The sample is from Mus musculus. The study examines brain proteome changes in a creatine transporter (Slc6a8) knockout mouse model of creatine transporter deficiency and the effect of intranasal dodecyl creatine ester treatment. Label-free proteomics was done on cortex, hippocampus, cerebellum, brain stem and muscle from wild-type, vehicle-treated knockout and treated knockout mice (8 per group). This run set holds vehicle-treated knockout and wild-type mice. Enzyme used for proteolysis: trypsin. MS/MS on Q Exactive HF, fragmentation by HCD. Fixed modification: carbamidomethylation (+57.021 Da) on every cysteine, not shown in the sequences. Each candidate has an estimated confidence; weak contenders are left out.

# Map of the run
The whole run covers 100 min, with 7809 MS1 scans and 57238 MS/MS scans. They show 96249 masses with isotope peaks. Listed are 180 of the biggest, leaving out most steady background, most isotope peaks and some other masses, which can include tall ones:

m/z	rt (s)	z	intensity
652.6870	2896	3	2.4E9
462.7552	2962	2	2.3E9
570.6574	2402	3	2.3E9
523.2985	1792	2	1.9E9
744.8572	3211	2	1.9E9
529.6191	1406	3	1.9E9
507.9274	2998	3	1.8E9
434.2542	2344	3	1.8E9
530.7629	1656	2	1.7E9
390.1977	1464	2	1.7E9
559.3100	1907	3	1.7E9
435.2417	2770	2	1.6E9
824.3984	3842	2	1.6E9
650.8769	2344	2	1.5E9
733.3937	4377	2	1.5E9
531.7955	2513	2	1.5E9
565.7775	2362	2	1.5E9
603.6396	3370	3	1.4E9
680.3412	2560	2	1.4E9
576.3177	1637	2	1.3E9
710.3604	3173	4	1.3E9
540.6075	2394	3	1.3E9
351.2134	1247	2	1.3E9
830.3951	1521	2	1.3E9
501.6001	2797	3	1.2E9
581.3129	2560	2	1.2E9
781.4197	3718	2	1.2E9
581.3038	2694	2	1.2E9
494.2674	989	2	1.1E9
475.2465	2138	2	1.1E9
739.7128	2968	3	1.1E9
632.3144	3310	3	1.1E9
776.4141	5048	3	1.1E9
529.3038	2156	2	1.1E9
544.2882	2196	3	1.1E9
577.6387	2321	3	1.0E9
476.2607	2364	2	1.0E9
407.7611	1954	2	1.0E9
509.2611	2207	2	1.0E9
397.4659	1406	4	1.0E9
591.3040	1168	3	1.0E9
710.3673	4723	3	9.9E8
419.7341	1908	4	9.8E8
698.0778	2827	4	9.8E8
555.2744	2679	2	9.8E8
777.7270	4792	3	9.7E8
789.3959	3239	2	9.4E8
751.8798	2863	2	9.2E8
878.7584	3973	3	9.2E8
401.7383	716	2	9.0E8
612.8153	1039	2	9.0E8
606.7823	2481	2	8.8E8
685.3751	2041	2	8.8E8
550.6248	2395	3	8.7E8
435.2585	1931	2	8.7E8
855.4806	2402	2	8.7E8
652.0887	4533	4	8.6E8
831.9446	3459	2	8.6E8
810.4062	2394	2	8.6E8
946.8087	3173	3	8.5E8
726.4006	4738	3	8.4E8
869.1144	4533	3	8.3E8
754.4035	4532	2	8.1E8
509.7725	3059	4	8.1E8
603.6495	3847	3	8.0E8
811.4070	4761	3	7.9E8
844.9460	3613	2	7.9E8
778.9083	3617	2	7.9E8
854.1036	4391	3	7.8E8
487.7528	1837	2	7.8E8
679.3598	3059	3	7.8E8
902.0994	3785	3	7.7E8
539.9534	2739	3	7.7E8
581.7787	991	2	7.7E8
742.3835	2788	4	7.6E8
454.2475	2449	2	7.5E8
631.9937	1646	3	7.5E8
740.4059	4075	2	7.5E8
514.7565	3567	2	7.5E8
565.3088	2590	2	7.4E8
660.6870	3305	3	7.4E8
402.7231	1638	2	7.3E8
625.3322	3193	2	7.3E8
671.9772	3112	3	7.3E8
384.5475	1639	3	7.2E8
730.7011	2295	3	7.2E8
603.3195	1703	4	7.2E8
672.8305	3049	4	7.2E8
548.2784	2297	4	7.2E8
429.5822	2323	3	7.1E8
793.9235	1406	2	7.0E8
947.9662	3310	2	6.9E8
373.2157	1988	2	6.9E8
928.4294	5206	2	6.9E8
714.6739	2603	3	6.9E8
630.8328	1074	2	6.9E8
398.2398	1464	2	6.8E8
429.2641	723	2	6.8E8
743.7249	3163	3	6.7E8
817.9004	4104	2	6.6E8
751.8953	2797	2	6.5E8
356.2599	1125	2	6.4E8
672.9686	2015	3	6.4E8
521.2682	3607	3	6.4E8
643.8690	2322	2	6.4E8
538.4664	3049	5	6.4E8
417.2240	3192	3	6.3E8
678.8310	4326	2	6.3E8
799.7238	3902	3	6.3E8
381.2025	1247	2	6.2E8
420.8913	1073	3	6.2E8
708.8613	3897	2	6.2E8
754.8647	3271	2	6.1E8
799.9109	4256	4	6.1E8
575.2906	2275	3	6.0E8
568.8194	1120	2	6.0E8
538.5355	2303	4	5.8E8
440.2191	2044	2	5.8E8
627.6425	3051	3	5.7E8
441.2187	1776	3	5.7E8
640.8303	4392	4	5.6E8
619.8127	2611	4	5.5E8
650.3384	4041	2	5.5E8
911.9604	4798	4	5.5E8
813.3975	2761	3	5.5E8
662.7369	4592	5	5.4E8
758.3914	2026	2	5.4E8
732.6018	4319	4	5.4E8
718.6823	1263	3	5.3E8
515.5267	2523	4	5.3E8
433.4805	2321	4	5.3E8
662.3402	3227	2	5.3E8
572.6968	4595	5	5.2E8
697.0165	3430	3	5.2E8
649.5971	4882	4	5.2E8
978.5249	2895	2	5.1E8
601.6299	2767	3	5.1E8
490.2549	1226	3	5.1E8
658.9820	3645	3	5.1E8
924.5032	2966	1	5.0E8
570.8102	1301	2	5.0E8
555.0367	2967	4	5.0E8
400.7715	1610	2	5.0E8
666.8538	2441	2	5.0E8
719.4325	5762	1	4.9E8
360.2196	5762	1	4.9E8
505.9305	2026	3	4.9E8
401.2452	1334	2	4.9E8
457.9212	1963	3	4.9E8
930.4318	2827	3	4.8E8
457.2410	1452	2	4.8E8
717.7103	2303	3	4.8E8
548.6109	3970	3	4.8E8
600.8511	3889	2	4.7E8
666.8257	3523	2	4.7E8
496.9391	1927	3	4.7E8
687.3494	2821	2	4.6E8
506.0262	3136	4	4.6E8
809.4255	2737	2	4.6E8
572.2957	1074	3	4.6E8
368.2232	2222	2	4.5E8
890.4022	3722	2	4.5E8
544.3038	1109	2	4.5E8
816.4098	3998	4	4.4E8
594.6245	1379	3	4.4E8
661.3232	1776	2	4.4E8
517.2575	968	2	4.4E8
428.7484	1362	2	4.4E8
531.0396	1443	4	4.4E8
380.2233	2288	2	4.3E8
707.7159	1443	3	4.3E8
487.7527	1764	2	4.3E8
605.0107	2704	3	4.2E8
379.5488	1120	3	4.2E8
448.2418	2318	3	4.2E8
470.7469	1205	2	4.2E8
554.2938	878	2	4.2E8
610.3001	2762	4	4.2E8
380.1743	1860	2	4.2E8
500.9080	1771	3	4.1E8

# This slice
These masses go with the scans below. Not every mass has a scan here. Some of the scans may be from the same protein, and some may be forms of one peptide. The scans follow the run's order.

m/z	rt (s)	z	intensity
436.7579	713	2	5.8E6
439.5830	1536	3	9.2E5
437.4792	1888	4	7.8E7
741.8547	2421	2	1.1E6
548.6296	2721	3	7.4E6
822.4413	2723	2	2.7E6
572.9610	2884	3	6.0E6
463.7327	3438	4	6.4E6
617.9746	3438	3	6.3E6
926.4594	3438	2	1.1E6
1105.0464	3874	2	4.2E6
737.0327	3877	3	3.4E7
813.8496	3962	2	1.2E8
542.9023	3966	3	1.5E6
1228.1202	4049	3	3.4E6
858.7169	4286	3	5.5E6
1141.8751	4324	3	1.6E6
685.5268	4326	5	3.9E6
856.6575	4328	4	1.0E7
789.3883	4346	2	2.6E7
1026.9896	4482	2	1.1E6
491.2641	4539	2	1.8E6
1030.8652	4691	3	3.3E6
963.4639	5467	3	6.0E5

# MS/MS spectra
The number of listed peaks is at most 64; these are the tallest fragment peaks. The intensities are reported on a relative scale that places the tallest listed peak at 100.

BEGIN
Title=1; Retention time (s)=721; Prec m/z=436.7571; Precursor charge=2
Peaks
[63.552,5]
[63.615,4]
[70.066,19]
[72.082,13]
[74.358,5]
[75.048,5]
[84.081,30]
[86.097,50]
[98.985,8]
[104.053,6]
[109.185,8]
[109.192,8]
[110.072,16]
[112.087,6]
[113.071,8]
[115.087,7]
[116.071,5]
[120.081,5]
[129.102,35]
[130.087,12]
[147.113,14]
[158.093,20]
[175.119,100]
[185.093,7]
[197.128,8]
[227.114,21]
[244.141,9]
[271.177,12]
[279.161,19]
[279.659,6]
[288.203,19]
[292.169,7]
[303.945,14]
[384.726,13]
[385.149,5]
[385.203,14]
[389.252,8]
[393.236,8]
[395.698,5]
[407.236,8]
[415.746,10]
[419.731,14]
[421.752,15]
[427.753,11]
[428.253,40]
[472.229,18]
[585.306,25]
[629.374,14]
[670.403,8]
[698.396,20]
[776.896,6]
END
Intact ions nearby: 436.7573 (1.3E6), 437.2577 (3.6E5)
Peak annotations:
175.119 y1
288.203 y2
629.374 y5
244.141 b2
472.229 b4
585.306 b5
698.396 b6
158.093 y1-NH3
271.177 y2-NH3
384.726 y6-NH3²⁺
227.114 b2-NH3
670.403 a6
427.753 precursor-H2O²⁺
86.097 immonium L/I
112.087 immonium R-NH3
Best hit: SRNNILR [99%]

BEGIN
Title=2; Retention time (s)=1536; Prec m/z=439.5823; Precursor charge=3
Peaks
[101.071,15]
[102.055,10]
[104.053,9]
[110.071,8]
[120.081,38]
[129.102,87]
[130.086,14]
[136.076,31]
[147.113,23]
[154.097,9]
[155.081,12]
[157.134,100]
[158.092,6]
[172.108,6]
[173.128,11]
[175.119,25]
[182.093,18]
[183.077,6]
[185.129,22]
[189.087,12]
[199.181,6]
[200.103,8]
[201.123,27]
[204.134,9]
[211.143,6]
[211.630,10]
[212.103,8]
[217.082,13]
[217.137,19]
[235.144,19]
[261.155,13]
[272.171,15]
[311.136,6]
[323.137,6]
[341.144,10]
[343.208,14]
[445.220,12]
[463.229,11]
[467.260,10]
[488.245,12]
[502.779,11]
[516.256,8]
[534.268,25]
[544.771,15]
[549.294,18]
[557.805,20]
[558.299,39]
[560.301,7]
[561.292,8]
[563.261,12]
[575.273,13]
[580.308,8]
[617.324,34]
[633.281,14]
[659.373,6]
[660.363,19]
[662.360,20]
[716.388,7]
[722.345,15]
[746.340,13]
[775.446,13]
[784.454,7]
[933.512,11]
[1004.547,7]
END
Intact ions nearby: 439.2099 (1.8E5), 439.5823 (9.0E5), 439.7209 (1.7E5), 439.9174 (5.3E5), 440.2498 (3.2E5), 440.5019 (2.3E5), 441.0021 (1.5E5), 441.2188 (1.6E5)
Peak annotations:
147.113 y1
204.134 y2
261.155 y3
463.229 y4
534.268 y5
662.360 y6
775.446 y7
933.512 y9
467.260 y9²⁺
1004.547 y10
502.779 y10²⁺
185.129 b2
129.102 y1-H2O
130.086 y1-NH3
445.220 y4-H2O
557.805 y11-H2O²⁺
558.299 y11-NH3²⁺
157.134 a2
101.071 immonium Q
Best hit: ALQASALKAW(ox)GGK [90%]

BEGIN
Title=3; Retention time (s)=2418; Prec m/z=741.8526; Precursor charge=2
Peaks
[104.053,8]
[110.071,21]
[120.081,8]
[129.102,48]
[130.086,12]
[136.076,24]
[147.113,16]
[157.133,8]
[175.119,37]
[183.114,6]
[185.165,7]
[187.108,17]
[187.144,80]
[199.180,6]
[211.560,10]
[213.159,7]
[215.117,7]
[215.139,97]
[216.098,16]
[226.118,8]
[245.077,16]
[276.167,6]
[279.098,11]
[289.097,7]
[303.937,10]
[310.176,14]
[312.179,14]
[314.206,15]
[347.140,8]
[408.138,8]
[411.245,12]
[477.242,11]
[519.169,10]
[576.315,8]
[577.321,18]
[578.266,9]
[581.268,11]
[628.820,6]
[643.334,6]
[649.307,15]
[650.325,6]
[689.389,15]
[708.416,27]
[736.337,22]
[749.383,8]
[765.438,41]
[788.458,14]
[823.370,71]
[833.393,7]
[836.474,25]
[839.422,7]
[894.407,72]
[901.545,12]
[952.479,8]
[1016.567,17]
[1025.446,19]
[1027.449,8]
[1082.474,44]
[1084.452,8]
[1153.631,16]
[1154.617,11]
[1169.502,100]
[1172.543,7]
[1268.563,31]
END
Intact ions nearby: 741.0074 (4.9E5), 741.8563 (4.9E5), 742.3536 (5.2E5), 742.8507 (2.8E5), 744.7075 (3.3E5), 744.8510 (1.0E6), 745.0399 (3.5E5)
Peak annotations:
175.119 y1
276.167 y2
578.266 y5
649.307 y6
736.337 y7
823.370 y8
894.407 y9
1025.446 y10
1082.474 y11
1169.502 y12
1268.563 y13
215.139 b2
314.206 b3
187.144 a2
185.165 internal LV-CO
187.108 internal VS
213.159 internal LV
347.140 internal SGMA
104.053 immonium M
Best hit: TLVSGMASSACAATR [99%]

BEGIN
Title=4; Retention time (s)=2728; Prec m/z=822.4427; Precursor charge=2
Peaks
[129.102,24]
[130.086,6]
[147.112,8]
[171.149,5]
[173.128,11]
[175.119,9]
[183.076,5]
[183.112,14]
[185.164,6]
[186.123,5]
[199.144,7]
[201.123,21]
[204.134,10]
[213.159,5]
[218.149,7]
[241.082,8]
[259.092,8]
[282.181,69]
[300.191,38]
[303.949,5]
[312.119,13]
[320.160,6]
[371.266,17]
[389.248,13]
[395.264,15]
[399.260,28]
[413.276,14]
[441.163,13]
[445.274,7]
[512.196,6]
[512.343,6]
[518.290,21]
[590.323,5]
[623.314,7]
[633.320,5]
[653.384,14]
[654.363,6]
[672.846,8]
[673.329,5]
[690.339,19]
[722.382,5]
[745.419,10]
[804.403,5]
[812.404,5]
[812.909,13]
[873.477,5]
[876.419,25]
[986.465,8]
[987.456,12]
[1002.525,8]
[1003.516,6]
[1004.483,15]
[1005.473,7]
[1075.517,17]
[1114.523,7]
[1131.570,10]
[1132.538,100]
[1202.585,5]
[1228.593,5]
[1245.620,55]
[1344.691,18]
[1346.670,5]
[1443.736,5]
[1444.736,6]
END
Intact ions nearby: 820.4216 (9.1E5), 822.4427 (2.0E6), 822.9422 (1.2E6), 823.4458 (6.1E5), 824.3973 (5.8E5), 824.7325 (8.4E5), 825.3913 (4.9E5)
Peak annotations:
147.112 y1
204.134 y2
389.248 y4
518.290 y5
633.320 y6
690.339 y7
876.419 y8
1004.483 y9
1075.517 y10
1132.538 y11
1245.620 y12
623.314 y12²⁺
1344.691 y13
672.846 y13²⁺
722.382 y14²⁺
201.123 b2
300.191 b3
399.260 b4
512.343 b5
129.102 y1-H2O
130.086 y1-NH3
186.123 y2-H2O
986.465 y9-H2O
987.456 y9-NH3
1114.523 y11-H2O
1228.593 y12-NH3
183.112 b2-H2O
282.181 b3-H2O
173.128 a2
371.266 a4
171.149 internal VV-CO
185.164 internal VL-CO
199.144 internal VV
213.159 internal VL
413.276 internal TVVL
Best hit: VTVVLGAQWGDEGKGK [99%]

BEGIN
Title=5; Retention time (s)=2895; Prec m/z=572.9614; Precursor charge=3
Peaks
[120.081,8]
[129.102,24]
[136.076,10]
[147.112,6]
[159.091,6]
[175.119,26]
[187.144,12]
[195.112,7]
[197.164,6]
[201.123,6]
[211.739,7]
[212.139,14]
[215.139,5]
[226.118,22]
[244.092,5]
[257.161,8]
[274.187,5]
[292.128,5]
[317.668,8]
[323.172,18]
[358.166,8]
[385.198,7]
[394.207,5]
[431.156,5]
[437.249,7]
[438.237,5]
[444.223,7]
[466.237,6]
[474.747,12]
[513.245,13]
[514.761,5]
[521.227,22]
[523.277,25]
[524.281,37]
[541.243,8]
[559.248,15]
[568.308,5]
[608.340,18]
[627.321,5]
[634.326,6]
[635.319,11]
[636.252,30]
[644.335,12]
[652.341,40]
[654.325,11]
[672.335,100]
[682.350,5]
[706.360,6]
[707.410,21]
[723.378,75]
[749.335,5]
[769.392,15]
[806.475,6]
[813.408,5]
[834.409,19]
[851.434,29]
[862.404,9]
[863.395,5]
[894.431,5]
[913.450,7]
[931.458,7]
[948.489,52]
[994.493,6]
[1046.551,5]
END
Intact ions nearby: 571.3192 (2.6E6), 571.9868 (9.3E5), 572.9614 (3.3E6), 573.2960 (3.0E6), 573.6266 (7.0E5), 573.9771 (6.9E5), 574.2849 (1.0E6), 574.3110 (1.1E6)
Peak annotations:
175.119 y1
274.187 y2
437.249 y3
524.281 y4
652.341 y5
723.378 y6
851.434 y7
948.489 y8
474.747 y8²⁺
523.277 y9²⁺
444.223 b3
559.248 b4
672.335 b5
769.392 b6
385.198 b6²⁺
994.493 b8
257.161 y2-NH3
634.326 y5-H2O
635.319 y5-NH3
317.668 y5-H2O²⁺
706.360 y6-NH3
834.409 y7-NH3
931.458 y8-NH3
466.237 y8-NH3²⁺
514.761 y9-NH3²⁺
541.243 b4-H2O
654.325 b5-H2O
644.335 a5
195.112 internal PP
226.118 internal PQ
323.172 internal PPQ
394.207 internal PPQA
431.156 internal WED
136.076 immonium Y
159.091 immonium W
Best hit: KWEDLPPQAQSYVR [99%]
Likely interfering peptide: NKDPLNETVVGLYQK, 3+, precursor 573.31. Ions: y1 147.112, y3 438.237, b5 568.308, y5 608.340, b6 682.350, y6 707.410, y7 806.475

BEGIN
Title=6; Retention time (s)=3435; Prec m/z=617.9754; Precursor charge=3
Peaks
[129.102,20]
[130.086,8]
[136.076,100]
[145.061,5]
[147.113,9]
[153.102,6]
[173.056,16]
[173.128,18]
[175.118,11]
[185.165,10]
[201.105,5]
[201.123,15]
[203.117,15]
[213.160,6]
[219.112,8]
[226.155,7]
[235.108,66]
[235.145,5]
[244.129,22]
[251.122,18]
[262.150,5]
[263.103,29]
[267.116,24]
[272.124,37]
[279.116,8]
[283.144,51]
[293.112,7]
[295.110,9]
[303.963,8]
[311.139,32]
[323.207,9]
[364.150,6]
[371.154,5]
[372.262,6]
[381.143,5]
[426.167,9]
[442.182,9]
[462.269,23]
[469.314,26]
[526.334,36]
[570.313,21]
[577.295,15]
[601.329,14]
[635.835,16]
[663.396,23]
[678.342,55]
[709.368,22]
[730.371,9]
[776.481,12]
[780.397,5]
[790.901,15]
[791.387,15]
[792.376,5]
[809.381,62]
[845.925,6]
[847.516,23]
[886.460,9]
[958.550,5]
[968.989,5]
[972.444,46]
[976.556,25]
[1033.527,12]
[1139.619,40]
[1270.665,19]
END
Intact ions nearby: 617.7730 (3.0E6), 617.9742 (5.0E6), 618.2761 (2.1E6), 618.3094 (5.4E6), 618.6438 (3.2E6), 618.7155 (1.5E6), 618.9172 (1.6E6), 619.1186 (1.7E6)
Peak annotations:
147.113 y1
372.262 y3
469.314 y4
526.334 y5
663.396 y6
776.481 y7
847.516 y8
976.556 y9
1139.619 y10
570.313 y10²⁺
1270.665 y11
635.835 y11²⁺
709.368 y12²⁺
790.901 y13²⁺
173.056 b2
272.124 b3
129.102 y1-H2O
130.086 y1-NH3
958.550 y9-H2O
145.061 a2
244.129 a3
226.155 internal PK
251.122 internal FM-CO
267.116 internal MY-CO
279.116 internal FM
283.144 internal YF-CO
293.112 internal YE
295.110 internal MY
311.139 internal YF
323.207 internal PPK
364.150 internal YEA
442.182 internal YFM
136.076 immonium Y
Best hit: DGVYFMYEALHGPPKK [99%]
Likely interfering peptide: DFYMTDSISR, 2+, precursor 617.77. Ions: y1 175.118, y2 262.150, b2 263.103, b3 426.167, y4 462.269, y5 577.295, y6 678.342, y7 809.381, y8 972.444

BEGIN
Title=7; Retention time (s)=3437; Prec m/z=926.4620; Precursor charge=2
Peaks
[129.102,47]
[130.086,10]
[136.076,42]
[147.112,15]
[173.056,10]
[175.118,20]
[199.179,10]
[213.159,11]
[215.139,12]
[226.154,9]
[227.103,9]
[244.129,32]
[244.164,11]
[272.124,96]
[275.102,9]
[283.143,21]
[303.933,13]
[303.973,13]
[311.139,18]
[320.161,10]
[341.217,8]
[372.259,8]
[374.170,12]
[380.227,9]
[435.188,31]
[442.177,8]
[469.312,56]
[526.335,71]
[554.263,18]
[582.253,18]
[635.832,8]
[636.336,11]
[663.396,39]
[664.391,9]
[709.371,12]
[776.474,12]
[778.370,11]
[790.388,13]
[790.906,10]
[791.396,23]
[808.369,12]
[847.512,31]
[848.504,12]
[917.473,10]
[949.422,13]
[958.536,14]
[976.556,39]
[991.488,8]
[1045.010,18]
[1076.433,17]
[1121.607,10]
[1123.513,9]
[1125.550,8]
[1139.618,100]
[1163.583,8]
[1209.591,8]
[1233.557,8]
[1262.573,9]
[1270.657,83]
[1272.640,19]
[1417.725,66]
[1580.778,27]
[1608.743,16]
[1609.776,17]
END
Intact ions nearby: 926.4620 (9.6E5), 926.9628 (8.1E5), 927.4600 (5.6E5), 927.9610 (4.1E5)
The same neutral mass as scan 6, in a different charge state and at about the same time. Recurring here: scan 6's y7, y8, y9, y10, y11, y11²⁺, y12²⁺ and y13²⁺.
Peak annotations:
147.112 y1
372.259 y3
469.312 y4
526.335 y5
663.396 y6
776.474 y7
847.512 y8
976.556 y9
1139.618 y10
1270.657 y11
635.832 y11²⁺
1417.725 y12
709.371 y12²⁺
1580.778 y13
790.906 y13²⁺
173.056 b2
272.124 b3
435.188 b4
582.253 b5
1076.433 b9
129.102 y1-H2O
130.086 y1-NH3
958.536 y9-H2O
1121.607 y10-H2O
244.129 a3
554.263 a5
226.154 internal PK
283.143 internal YF-CO
311.139 internal YF
320.161 internal GVY
380.227 internal GPPK
442.177 internal YFM
136.076 immonium Y
636.336 y11²⁺ M+1
Best hit: DGVYFMYEALHGPPKK [98%]

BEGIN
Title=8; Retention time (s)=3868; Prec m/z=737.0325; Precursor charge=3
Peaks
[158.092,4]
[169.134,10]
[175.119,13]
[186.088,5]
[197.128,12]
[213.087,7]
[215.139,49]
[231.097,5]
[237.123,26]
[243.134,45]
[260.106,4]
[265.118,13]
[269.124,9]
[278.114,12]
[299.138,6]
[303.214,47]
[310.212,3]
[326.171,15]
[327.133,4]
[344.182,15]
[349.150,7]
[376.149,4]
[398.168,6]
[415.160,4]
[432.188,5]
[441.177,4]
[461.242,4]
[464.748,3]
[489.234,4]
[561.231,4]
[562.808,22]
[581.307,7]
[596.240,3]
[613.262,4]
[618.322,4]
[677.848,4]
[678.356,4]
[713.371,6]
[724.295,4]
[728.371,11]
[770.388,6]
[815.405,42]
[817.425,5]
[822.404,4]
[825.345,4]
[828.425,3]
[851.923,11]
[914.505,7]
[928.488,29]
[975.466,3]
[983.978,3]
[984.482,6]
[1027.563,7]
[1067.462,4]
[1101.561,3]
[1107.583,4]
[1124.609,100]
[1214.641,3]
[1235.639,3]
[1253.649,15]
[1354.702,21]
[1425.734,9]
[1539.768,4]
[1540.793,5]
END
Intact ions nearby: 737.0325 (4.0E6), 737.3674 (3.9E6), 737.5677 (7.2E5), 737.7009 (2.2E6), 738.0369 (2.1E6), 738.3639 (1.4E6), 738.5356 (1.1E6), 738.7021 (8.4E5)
Peak annotations:
175.119 y1
303.214 y2
581.307 y4
728.371 y5
815.405 y6
928.488 y7
464.748 y7²⁺
1027.563 y8
1124.609 y9
562.808 y9²⁺
1253.649 y10
1354.702 y11
677.848 y11²⁺
1425.734 y12
713.371 y12²⁺
1539.768 y13
770.388 y13²⁺
851.923 y14²⁺
983.978 y16²⁺
243.134 b2
344.182 b3
158.092 y1-NH3
1107.583 y9-NH3
1235.639 y10-H2O
618.322 y10-H2O²⁺
975.466 y16-NH3²⁺
326.171 b3-H2O
489.234 b4-H2O
1067.462 b9-H2O
215.139 a2
169.134 internal PV-CO
186.088 internal NA
197.128 internal PV
213.087 internal ET-H2O
231.097 internal ET
237.123 internal TY-CO
265.118 internal TY
278.114 internal YN
299.138 internal YY-CO
310.212 internal PVI
327.133 internal YY
349.150 internal YNA
398.168 internal SFY
441.177 internal YYN
984.482 y16²⁺ M+1
Best hit: LETYYNATEPVISFYDKR [99%]

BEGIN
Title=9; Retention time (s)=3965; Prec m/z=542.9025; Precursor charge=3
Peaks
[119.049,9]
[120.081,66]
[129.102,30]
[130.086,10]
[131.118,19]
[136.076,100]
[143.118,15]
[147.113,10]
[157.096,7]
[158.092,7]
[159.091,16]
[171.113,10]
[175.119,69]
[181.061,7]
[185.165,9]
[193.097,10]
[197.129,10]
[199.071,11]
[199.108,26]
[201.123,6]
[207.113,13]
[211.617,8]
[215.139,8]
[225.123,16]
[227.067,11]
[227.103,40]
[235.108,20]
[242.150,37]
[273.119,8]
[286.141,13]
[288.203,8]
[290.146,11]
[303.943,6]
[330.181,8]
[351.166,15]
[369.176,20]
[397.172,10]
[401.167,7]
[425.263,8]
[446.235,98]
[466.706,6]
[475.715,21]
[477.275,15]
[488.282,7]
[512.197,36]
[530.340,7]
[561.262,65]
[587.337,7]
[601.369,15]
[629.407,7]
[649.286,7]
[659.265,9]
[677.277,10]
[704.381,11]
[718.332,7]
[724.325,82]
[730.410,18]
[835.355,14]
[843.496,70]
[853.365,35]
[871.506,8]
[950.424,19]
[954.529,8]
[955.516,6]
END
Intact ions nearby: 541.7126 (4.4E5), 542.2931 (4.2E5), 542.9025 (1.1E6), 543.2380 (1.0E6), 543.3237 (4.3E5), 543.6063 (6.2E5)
Peak annotations:
175.119 y1
290.146 y2
446.235 y4
561.262 y5
724.325 y6
853.365 y7
950.424 y8
475.715 y8²⁺
677.277 b6
158.092 y1-NH3
273.119 y2-NH3
835.355 y7-H2O
466.706 y8-H2O²⁺
227.067 b2-H2O
397.172 b4-H2O
512.197 b5-H2O
659.265 b6-H2O
649.286 a6
129.102 internal GV-CO
143.118 internal GL-CO
157.096 internal GV
171.113 internal GL
199.108 internal PE-CO
227.103 internal PE
286.141 internal DGL
401.167 internal DGLD
120.081 immonium F
136.076 immonium Y
Best hit: EDGLDFPEYDGVDR [99%]

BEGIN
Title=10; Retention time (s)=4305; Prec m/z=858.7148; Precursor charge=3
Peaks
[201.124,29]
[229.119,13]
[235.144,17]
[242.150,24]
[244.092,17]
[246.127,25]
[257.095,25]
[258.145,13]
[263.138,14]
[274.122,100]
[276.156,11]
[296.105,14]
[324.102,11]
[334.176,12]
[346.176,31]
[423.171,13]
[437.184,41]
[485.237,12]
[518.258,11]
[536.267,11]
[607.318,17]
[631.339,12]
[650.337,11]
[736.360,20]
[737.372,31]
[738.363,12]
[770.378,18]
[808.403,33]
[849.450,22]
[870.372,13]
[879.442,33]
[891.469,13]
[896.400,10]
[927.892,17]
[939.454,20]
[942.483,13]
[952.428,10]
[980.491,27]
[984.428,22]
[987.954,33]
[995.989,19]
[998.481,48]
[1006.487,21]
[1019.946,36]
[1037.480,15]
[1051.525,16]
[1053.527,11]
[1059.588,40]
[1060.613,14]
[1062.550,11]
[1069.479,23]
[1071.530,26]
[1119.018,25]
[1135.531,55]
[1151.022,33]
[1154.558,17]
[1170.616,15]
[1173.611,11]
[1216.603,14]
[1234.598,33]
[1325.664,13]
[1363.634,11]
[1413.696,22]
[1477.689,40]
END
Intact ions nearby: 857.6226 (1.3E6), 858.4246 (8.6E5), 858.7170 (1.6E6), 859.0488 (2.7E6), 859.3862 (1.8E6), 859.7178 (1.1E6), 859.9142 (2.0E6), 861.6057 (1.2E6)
Peak annotations:
276.156 y2
650.337 y6
737.372 y7
808.403 y8
879.442 y9
980.491 y10
1051.525 y11
870.372 y16²⁺
927.892 y17²⁺
984.428 y18²⁺
1019.946 y19²⁺
1069.479 y20²⁺
1151.022 y21²⁺
274.122 b2
437.184 b3
258.145 y2-H2O
246.127 a2
334.176 internal YVA
423.171 internal CYV
Best hit: LCYVALDFEQEMATAASSSSLEK with an aluminium ion in place of three protons (+23.958 Da); the site is not settled [90%]

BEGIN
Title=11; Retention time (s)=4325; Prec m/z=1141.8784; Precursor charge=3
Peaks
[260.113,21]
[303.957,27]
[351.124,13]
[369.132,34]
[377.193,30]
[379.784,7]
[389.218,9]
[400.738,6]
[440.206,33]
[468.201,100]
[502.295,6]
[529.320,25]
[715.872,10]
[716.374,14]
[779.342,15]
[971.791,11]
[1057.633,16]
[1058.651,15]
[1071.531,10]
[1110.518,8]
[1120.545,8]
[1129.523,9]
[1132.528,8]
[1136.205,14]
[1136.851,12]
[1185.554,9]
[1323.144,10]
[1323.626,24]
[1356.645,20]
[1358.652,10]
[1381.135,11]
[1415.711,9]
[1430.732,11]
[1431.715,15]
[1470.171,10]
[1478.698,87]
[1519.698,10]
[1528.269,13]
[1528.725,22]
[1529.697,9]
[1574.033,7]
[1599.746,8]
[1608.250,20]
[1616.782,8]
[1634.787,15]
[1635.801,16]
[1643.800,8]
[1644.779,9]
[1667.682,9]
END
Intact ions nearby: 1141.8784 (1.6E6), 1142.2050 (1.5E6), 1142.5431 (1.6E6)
Peak annotations:
1057.633 y9
529.320 y9²⁺
1430.732 y12
715.872 y12²⁺
1616.782 y14
1120.545 y20²⁺
1323.144 y23²⁺
1478.698 y26²⁺
1528.269 y27²⁺
1608.250 y28²⁺
1643.800 y29²⁺
369.132 b3
468.201 b4
779.342 b7
1519.698 b13
1528.725 y13-NH3
1470.171 y26-NH3²⁺
1599.746 y28-NH3²⁺
1634.787 y29-H2O²⁺
351.124 b3-H2O
440.206 a4
1136.205 precursor-NH3³⁺
716.374 y12²⁺ M+1
Best hit: HACVPVDFEEVHVSSNADEEDIRNAIMAIR [90%]

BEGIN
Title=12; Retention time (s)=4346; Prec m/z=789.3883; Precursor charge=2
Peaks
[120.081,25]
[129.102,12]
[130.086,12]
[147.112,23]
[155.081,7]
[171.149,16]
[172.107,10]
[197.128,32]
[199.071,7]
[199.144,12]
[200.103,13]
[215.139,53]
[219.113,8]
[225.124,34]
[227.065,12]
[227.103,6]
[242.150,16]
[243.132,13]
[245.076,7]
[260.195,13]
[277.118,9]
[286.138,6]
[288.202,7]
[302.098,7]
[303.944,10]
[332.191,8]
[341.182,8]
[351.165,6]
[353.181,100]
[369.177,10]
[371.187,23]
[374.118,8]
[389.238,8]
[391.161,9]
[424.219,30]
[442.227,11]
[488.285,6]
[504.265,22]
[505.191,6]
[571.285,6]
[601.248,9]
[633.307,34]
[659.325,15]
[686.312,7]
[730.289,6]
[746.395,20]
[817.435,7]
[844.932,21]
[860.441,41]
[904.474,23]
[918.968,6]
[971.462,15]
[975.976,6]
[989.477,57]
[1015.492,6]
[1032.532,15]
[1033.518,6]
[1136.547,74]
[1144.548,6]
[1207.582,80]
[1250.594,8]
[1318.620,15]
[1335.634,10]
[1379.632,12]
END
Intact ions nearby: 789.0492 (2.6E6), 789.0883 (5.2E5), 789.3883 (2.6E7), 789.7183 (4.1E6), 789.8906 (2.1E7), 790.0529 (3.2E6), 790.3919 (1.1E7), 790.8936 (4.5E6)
Peak annotations:
147.112 y1
260.195 y2
389.238 y3
504.265 y4
633.307 y5
746.395 y6
860.441 y7
989.477 y8
1136.547 y9
1207.582 y10
1335.634 y11
243.132 b2
371.187 b3
442.227 b4
129.102 y1-H2O
130.086 y1-NH3
971.462 y8-H2O
1318.620 y11-NH3
659.325 y11-H2O²⁺
225.124 b2-H2O
353.181 b3-H2O
424.219 b4-H2O
571.285 b5-H2O
215.139 a2
172.107 internal QA-CO
200.103 internal QA
219.113 internal AF
227.065 internal ED-H2O
242.150 internal LQ
245.076 internal ED
277.118 internal FE
374.118 internal EDE
391.161 internal FEN
120.081 immonium F
Best hit: ELQAFENIEDEIK [99%]
Likely interfering peptide: VVESMQSTLDAEIR, 2+, precursor 789.39. Ions: b2 199.144, y2 288.202, y7 817.435, y8 904.474, y9 1032.532, y11 1250.594

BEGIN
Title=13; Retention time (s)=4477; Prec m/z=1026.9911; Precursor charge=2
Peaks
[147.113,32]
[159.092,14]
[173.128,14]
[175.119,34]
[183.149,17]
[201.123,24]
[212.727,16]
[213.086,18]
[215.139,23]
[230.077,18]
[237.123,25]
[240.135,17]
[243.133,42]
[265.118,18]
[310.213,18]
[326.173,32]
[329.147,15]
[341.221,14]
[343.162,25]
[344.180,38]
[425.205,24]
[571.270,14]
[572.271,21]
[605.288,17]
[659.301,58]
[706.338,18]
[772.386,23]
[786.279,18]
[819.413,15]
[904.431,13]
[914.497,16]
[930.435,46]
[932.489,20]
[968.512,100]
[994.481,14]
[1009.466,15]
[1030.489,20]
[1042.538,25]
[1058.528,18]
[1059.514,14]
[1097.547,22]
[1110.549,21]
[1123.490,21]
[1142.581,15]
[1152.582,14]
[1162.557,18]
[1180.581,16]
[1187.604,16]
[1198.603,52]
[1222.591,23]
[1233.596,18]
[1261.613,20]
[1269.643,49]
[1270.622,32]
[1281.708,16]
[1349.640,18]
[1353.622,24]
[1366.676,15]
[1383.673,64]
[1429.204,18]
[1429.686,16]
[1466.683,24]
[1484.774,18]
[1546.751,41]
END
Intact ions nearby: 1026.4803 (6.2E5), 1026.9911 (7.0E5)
Compared with scan 8, the neutral mass is about 156.11 Da lighter. Shared peaks include that scan's b2 and b3. Shifted by that mass: that scan's y4 to 425.205 (y3 here), y5 to 572.271 (y4 here), y6 to 659.301 (y5 here), y7 to 772.386 (y6 here), y9 to 968.512 (y8 here).
Peak annotations:
147.113 y1
425.205 y3
572.271 y4
659.301 y5
772.386 y6
968.512 y8
1097.547 y9
1198.603 y10
1269.643 y11
1383.673 y12
1546.751 y13
243.133 b2
344.180 b3
1180.581 y10-H2O
326.173 b3-H2O
215.139 a2
173.128 internal IS-CO
201.123 internal IS
237.123 internal TY-CO
265.118 internal TY
310.213 internal PVI
Best hit: LETYYNATEPVISFYDK [99%]

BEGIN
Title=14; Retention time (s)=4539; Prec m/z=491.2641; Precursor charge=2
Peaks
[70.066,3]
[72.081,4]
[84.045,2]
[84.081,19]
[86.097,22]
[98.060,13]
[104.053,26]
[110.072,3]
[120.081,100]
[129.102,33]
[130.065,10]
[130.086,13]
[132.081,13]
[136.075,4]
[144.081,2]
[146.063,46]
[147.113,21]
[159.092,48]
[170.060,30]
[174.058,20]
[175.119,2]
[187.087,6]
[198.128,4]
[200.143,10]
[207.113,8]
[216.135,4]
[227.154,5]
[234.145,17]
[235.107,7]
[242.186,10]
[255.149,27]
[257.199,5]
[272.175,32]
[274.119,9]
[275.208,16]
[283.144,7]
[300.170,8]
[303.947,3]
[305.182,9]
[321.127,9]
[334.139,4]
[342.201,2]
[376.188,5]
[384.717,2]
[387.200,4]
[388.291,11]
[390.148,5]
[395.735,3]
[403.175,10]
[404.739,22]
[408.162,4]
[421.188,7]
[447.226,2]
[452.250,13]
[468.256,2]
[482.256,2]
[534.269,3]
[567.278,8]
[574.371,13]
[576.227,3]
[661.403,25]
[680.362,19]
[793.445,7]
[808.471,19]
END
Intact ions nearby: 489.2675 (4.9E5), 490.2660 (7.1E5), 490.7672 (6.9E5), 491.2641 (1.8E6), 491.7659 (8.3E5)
Peak annotations:
147.113 y1
275.208 y2
388.291 y3
574.371 y4
661.403 y5
808.471 y6
404.739 y6²⁺
174.058 b1
321.127 b2
408.162 b3
129.102 y1-H2O
130.086 y1-NH3
257.199 y2-H2O
395.735 y6-H2O²⁺
390.148 b3-H2O
576.227 b4-H2O
146.063 a1
482.256 precursor-H2O²⁺
207.113 internal FS-CO
235.107 internal FS
242.186 internal LK
274.119 internal SW
387.200 internal SWL
403.175 internal FSW-H2O
421.188 internal FSW
534.269 internal FSWL
84.081 immonium K-NH3
86.097 immonium L/I
104.053 immonium M
120.081 immonium F
159.092 immonium W
Best hit: (ac)-MFSWLKK [99%]
Likely interfering peptide: WLLDFASK, 2+, precursor 490.27. Ions: y2 234.145, b2 300.170, y3 305.182, y4 452.250, y5 567.278, y6 680.362, y7 793.445

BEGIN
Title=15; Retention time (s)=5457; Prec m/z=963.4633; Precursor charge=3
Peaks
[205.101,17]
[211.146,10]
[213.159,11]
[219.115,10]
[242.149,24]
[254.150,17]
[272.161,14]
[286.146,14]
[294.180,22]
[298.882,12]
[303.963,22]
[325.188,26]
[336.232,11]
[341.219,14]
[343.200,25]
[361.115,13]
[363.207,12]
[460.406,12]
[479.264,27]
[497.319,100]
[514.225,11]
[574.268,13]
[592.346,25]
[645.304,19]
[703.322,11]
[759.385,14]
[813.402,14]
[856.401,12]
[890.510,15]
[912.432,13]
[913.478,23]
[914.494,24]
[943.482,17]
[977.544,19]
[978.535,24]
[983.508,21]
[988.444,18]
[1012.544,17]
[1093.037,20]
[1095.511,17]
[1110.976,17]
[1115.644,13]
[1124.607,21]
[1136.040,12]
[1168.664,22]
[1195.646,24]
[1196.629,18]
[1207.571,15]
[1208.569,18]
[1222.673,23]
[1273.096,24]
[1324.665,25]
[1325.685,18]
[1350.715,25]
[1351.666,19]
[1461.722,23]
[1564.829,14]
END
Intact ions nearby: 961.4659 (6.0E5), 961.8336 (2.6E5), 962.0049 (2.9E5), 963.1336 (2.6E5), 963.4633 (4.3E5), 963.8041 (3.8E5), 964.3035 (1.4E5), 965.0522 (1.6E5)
Peak annotations: none
Best hit: unassigned

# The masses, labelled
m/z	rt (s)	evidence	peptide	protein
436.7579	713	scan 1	SRNNILR	Idh3g
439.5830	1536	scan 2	ALQASALKAW(ox)GGK	Aldoa
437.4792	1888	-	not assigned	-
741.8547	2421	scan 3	TLVSGMASSACAATR	Plin4
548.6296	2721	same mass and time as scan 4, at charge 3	VTVVLGAQWGDEGKGK	Adss1 (or a close relative)
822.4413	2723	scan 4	VTVVLGAQWGDEGKGK	Adss1 (or a close relative)
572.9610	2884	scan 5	KWEDLPPQAQSYVR	Adss1
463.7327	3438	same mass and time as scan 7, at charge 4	DGVYFMYEALHGPPKK	Adss1
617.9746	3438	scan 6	DGVYFMYEALHGPPKK	Adss1
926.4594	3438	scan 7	DGVYFMYEALHGPPKK	Adss1
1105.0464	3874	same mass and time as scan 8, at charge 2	LETYYNATEPVISFYDKR	Ak1
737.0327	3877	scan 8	LETYYNATEPVISFYDKR	Ak1
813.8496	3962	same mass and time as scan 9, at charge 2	EDGLDFPEYDGVDR	Casq1
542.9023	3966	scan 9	EDGLDFPEYDGVDR	Casq1
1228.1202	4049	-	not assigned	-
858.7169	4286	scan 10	LCYVALDFEQEMATAASSSSLEK with an aluminium ion in place of three protons (+23.958 Da); the site is not settled	Actb (or a close relative)
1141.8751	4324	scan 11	HACVPVDFEEVHVSSNADEEDIRNAIMAIR	Idh3g
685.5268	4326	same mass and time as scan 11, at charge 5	HACVPVDFEEVHVSSNADEEDIRNAIMAIR	Idh3g
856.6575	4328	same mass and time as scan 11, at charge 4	HACVPVDFEEVHVSSNADEEDIRNAIMAIR	Idh3g
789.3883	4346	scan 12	ELQAFENIEDEIK	Casq1
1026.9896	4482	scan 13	LETYYNATEPVISFYDK	Ak1
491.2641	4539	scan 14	(ac)-MFSWLKK	Ehd2
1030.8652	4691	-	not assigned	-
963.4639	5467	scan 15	not assigned	-

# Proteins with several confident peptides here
- Scans 1 and 11: 2 peptides of Isocitrate dehydrogenase [NAD] subunit gamma 1, mitochondrial (Idh3g, P70404). These scans cover residues 79-108 and 130-136 of its 393 residues.
- Scans 4, 5, 6 and 7: 3 peptides of Adenylosuccinate synthetase isozyme 1 (Adss1, P28650). These scans cover residues 33-48, 234-249 and 418-431 of its 457 residues. 1 of the peptides could also come from a close relative.
- Scans 8 and 13: 2 peptides of Adenylate kinase isoenzyme 1 (Ak1, Q9R0Y5). These scans cover residues 150-167 of its 194 residues.
- Scans 9 and 12: 2 peptides of Calsequestrin-1 (Casq1, O09165). These scans cover residues 35-48 and 169-181 of its 405 residues.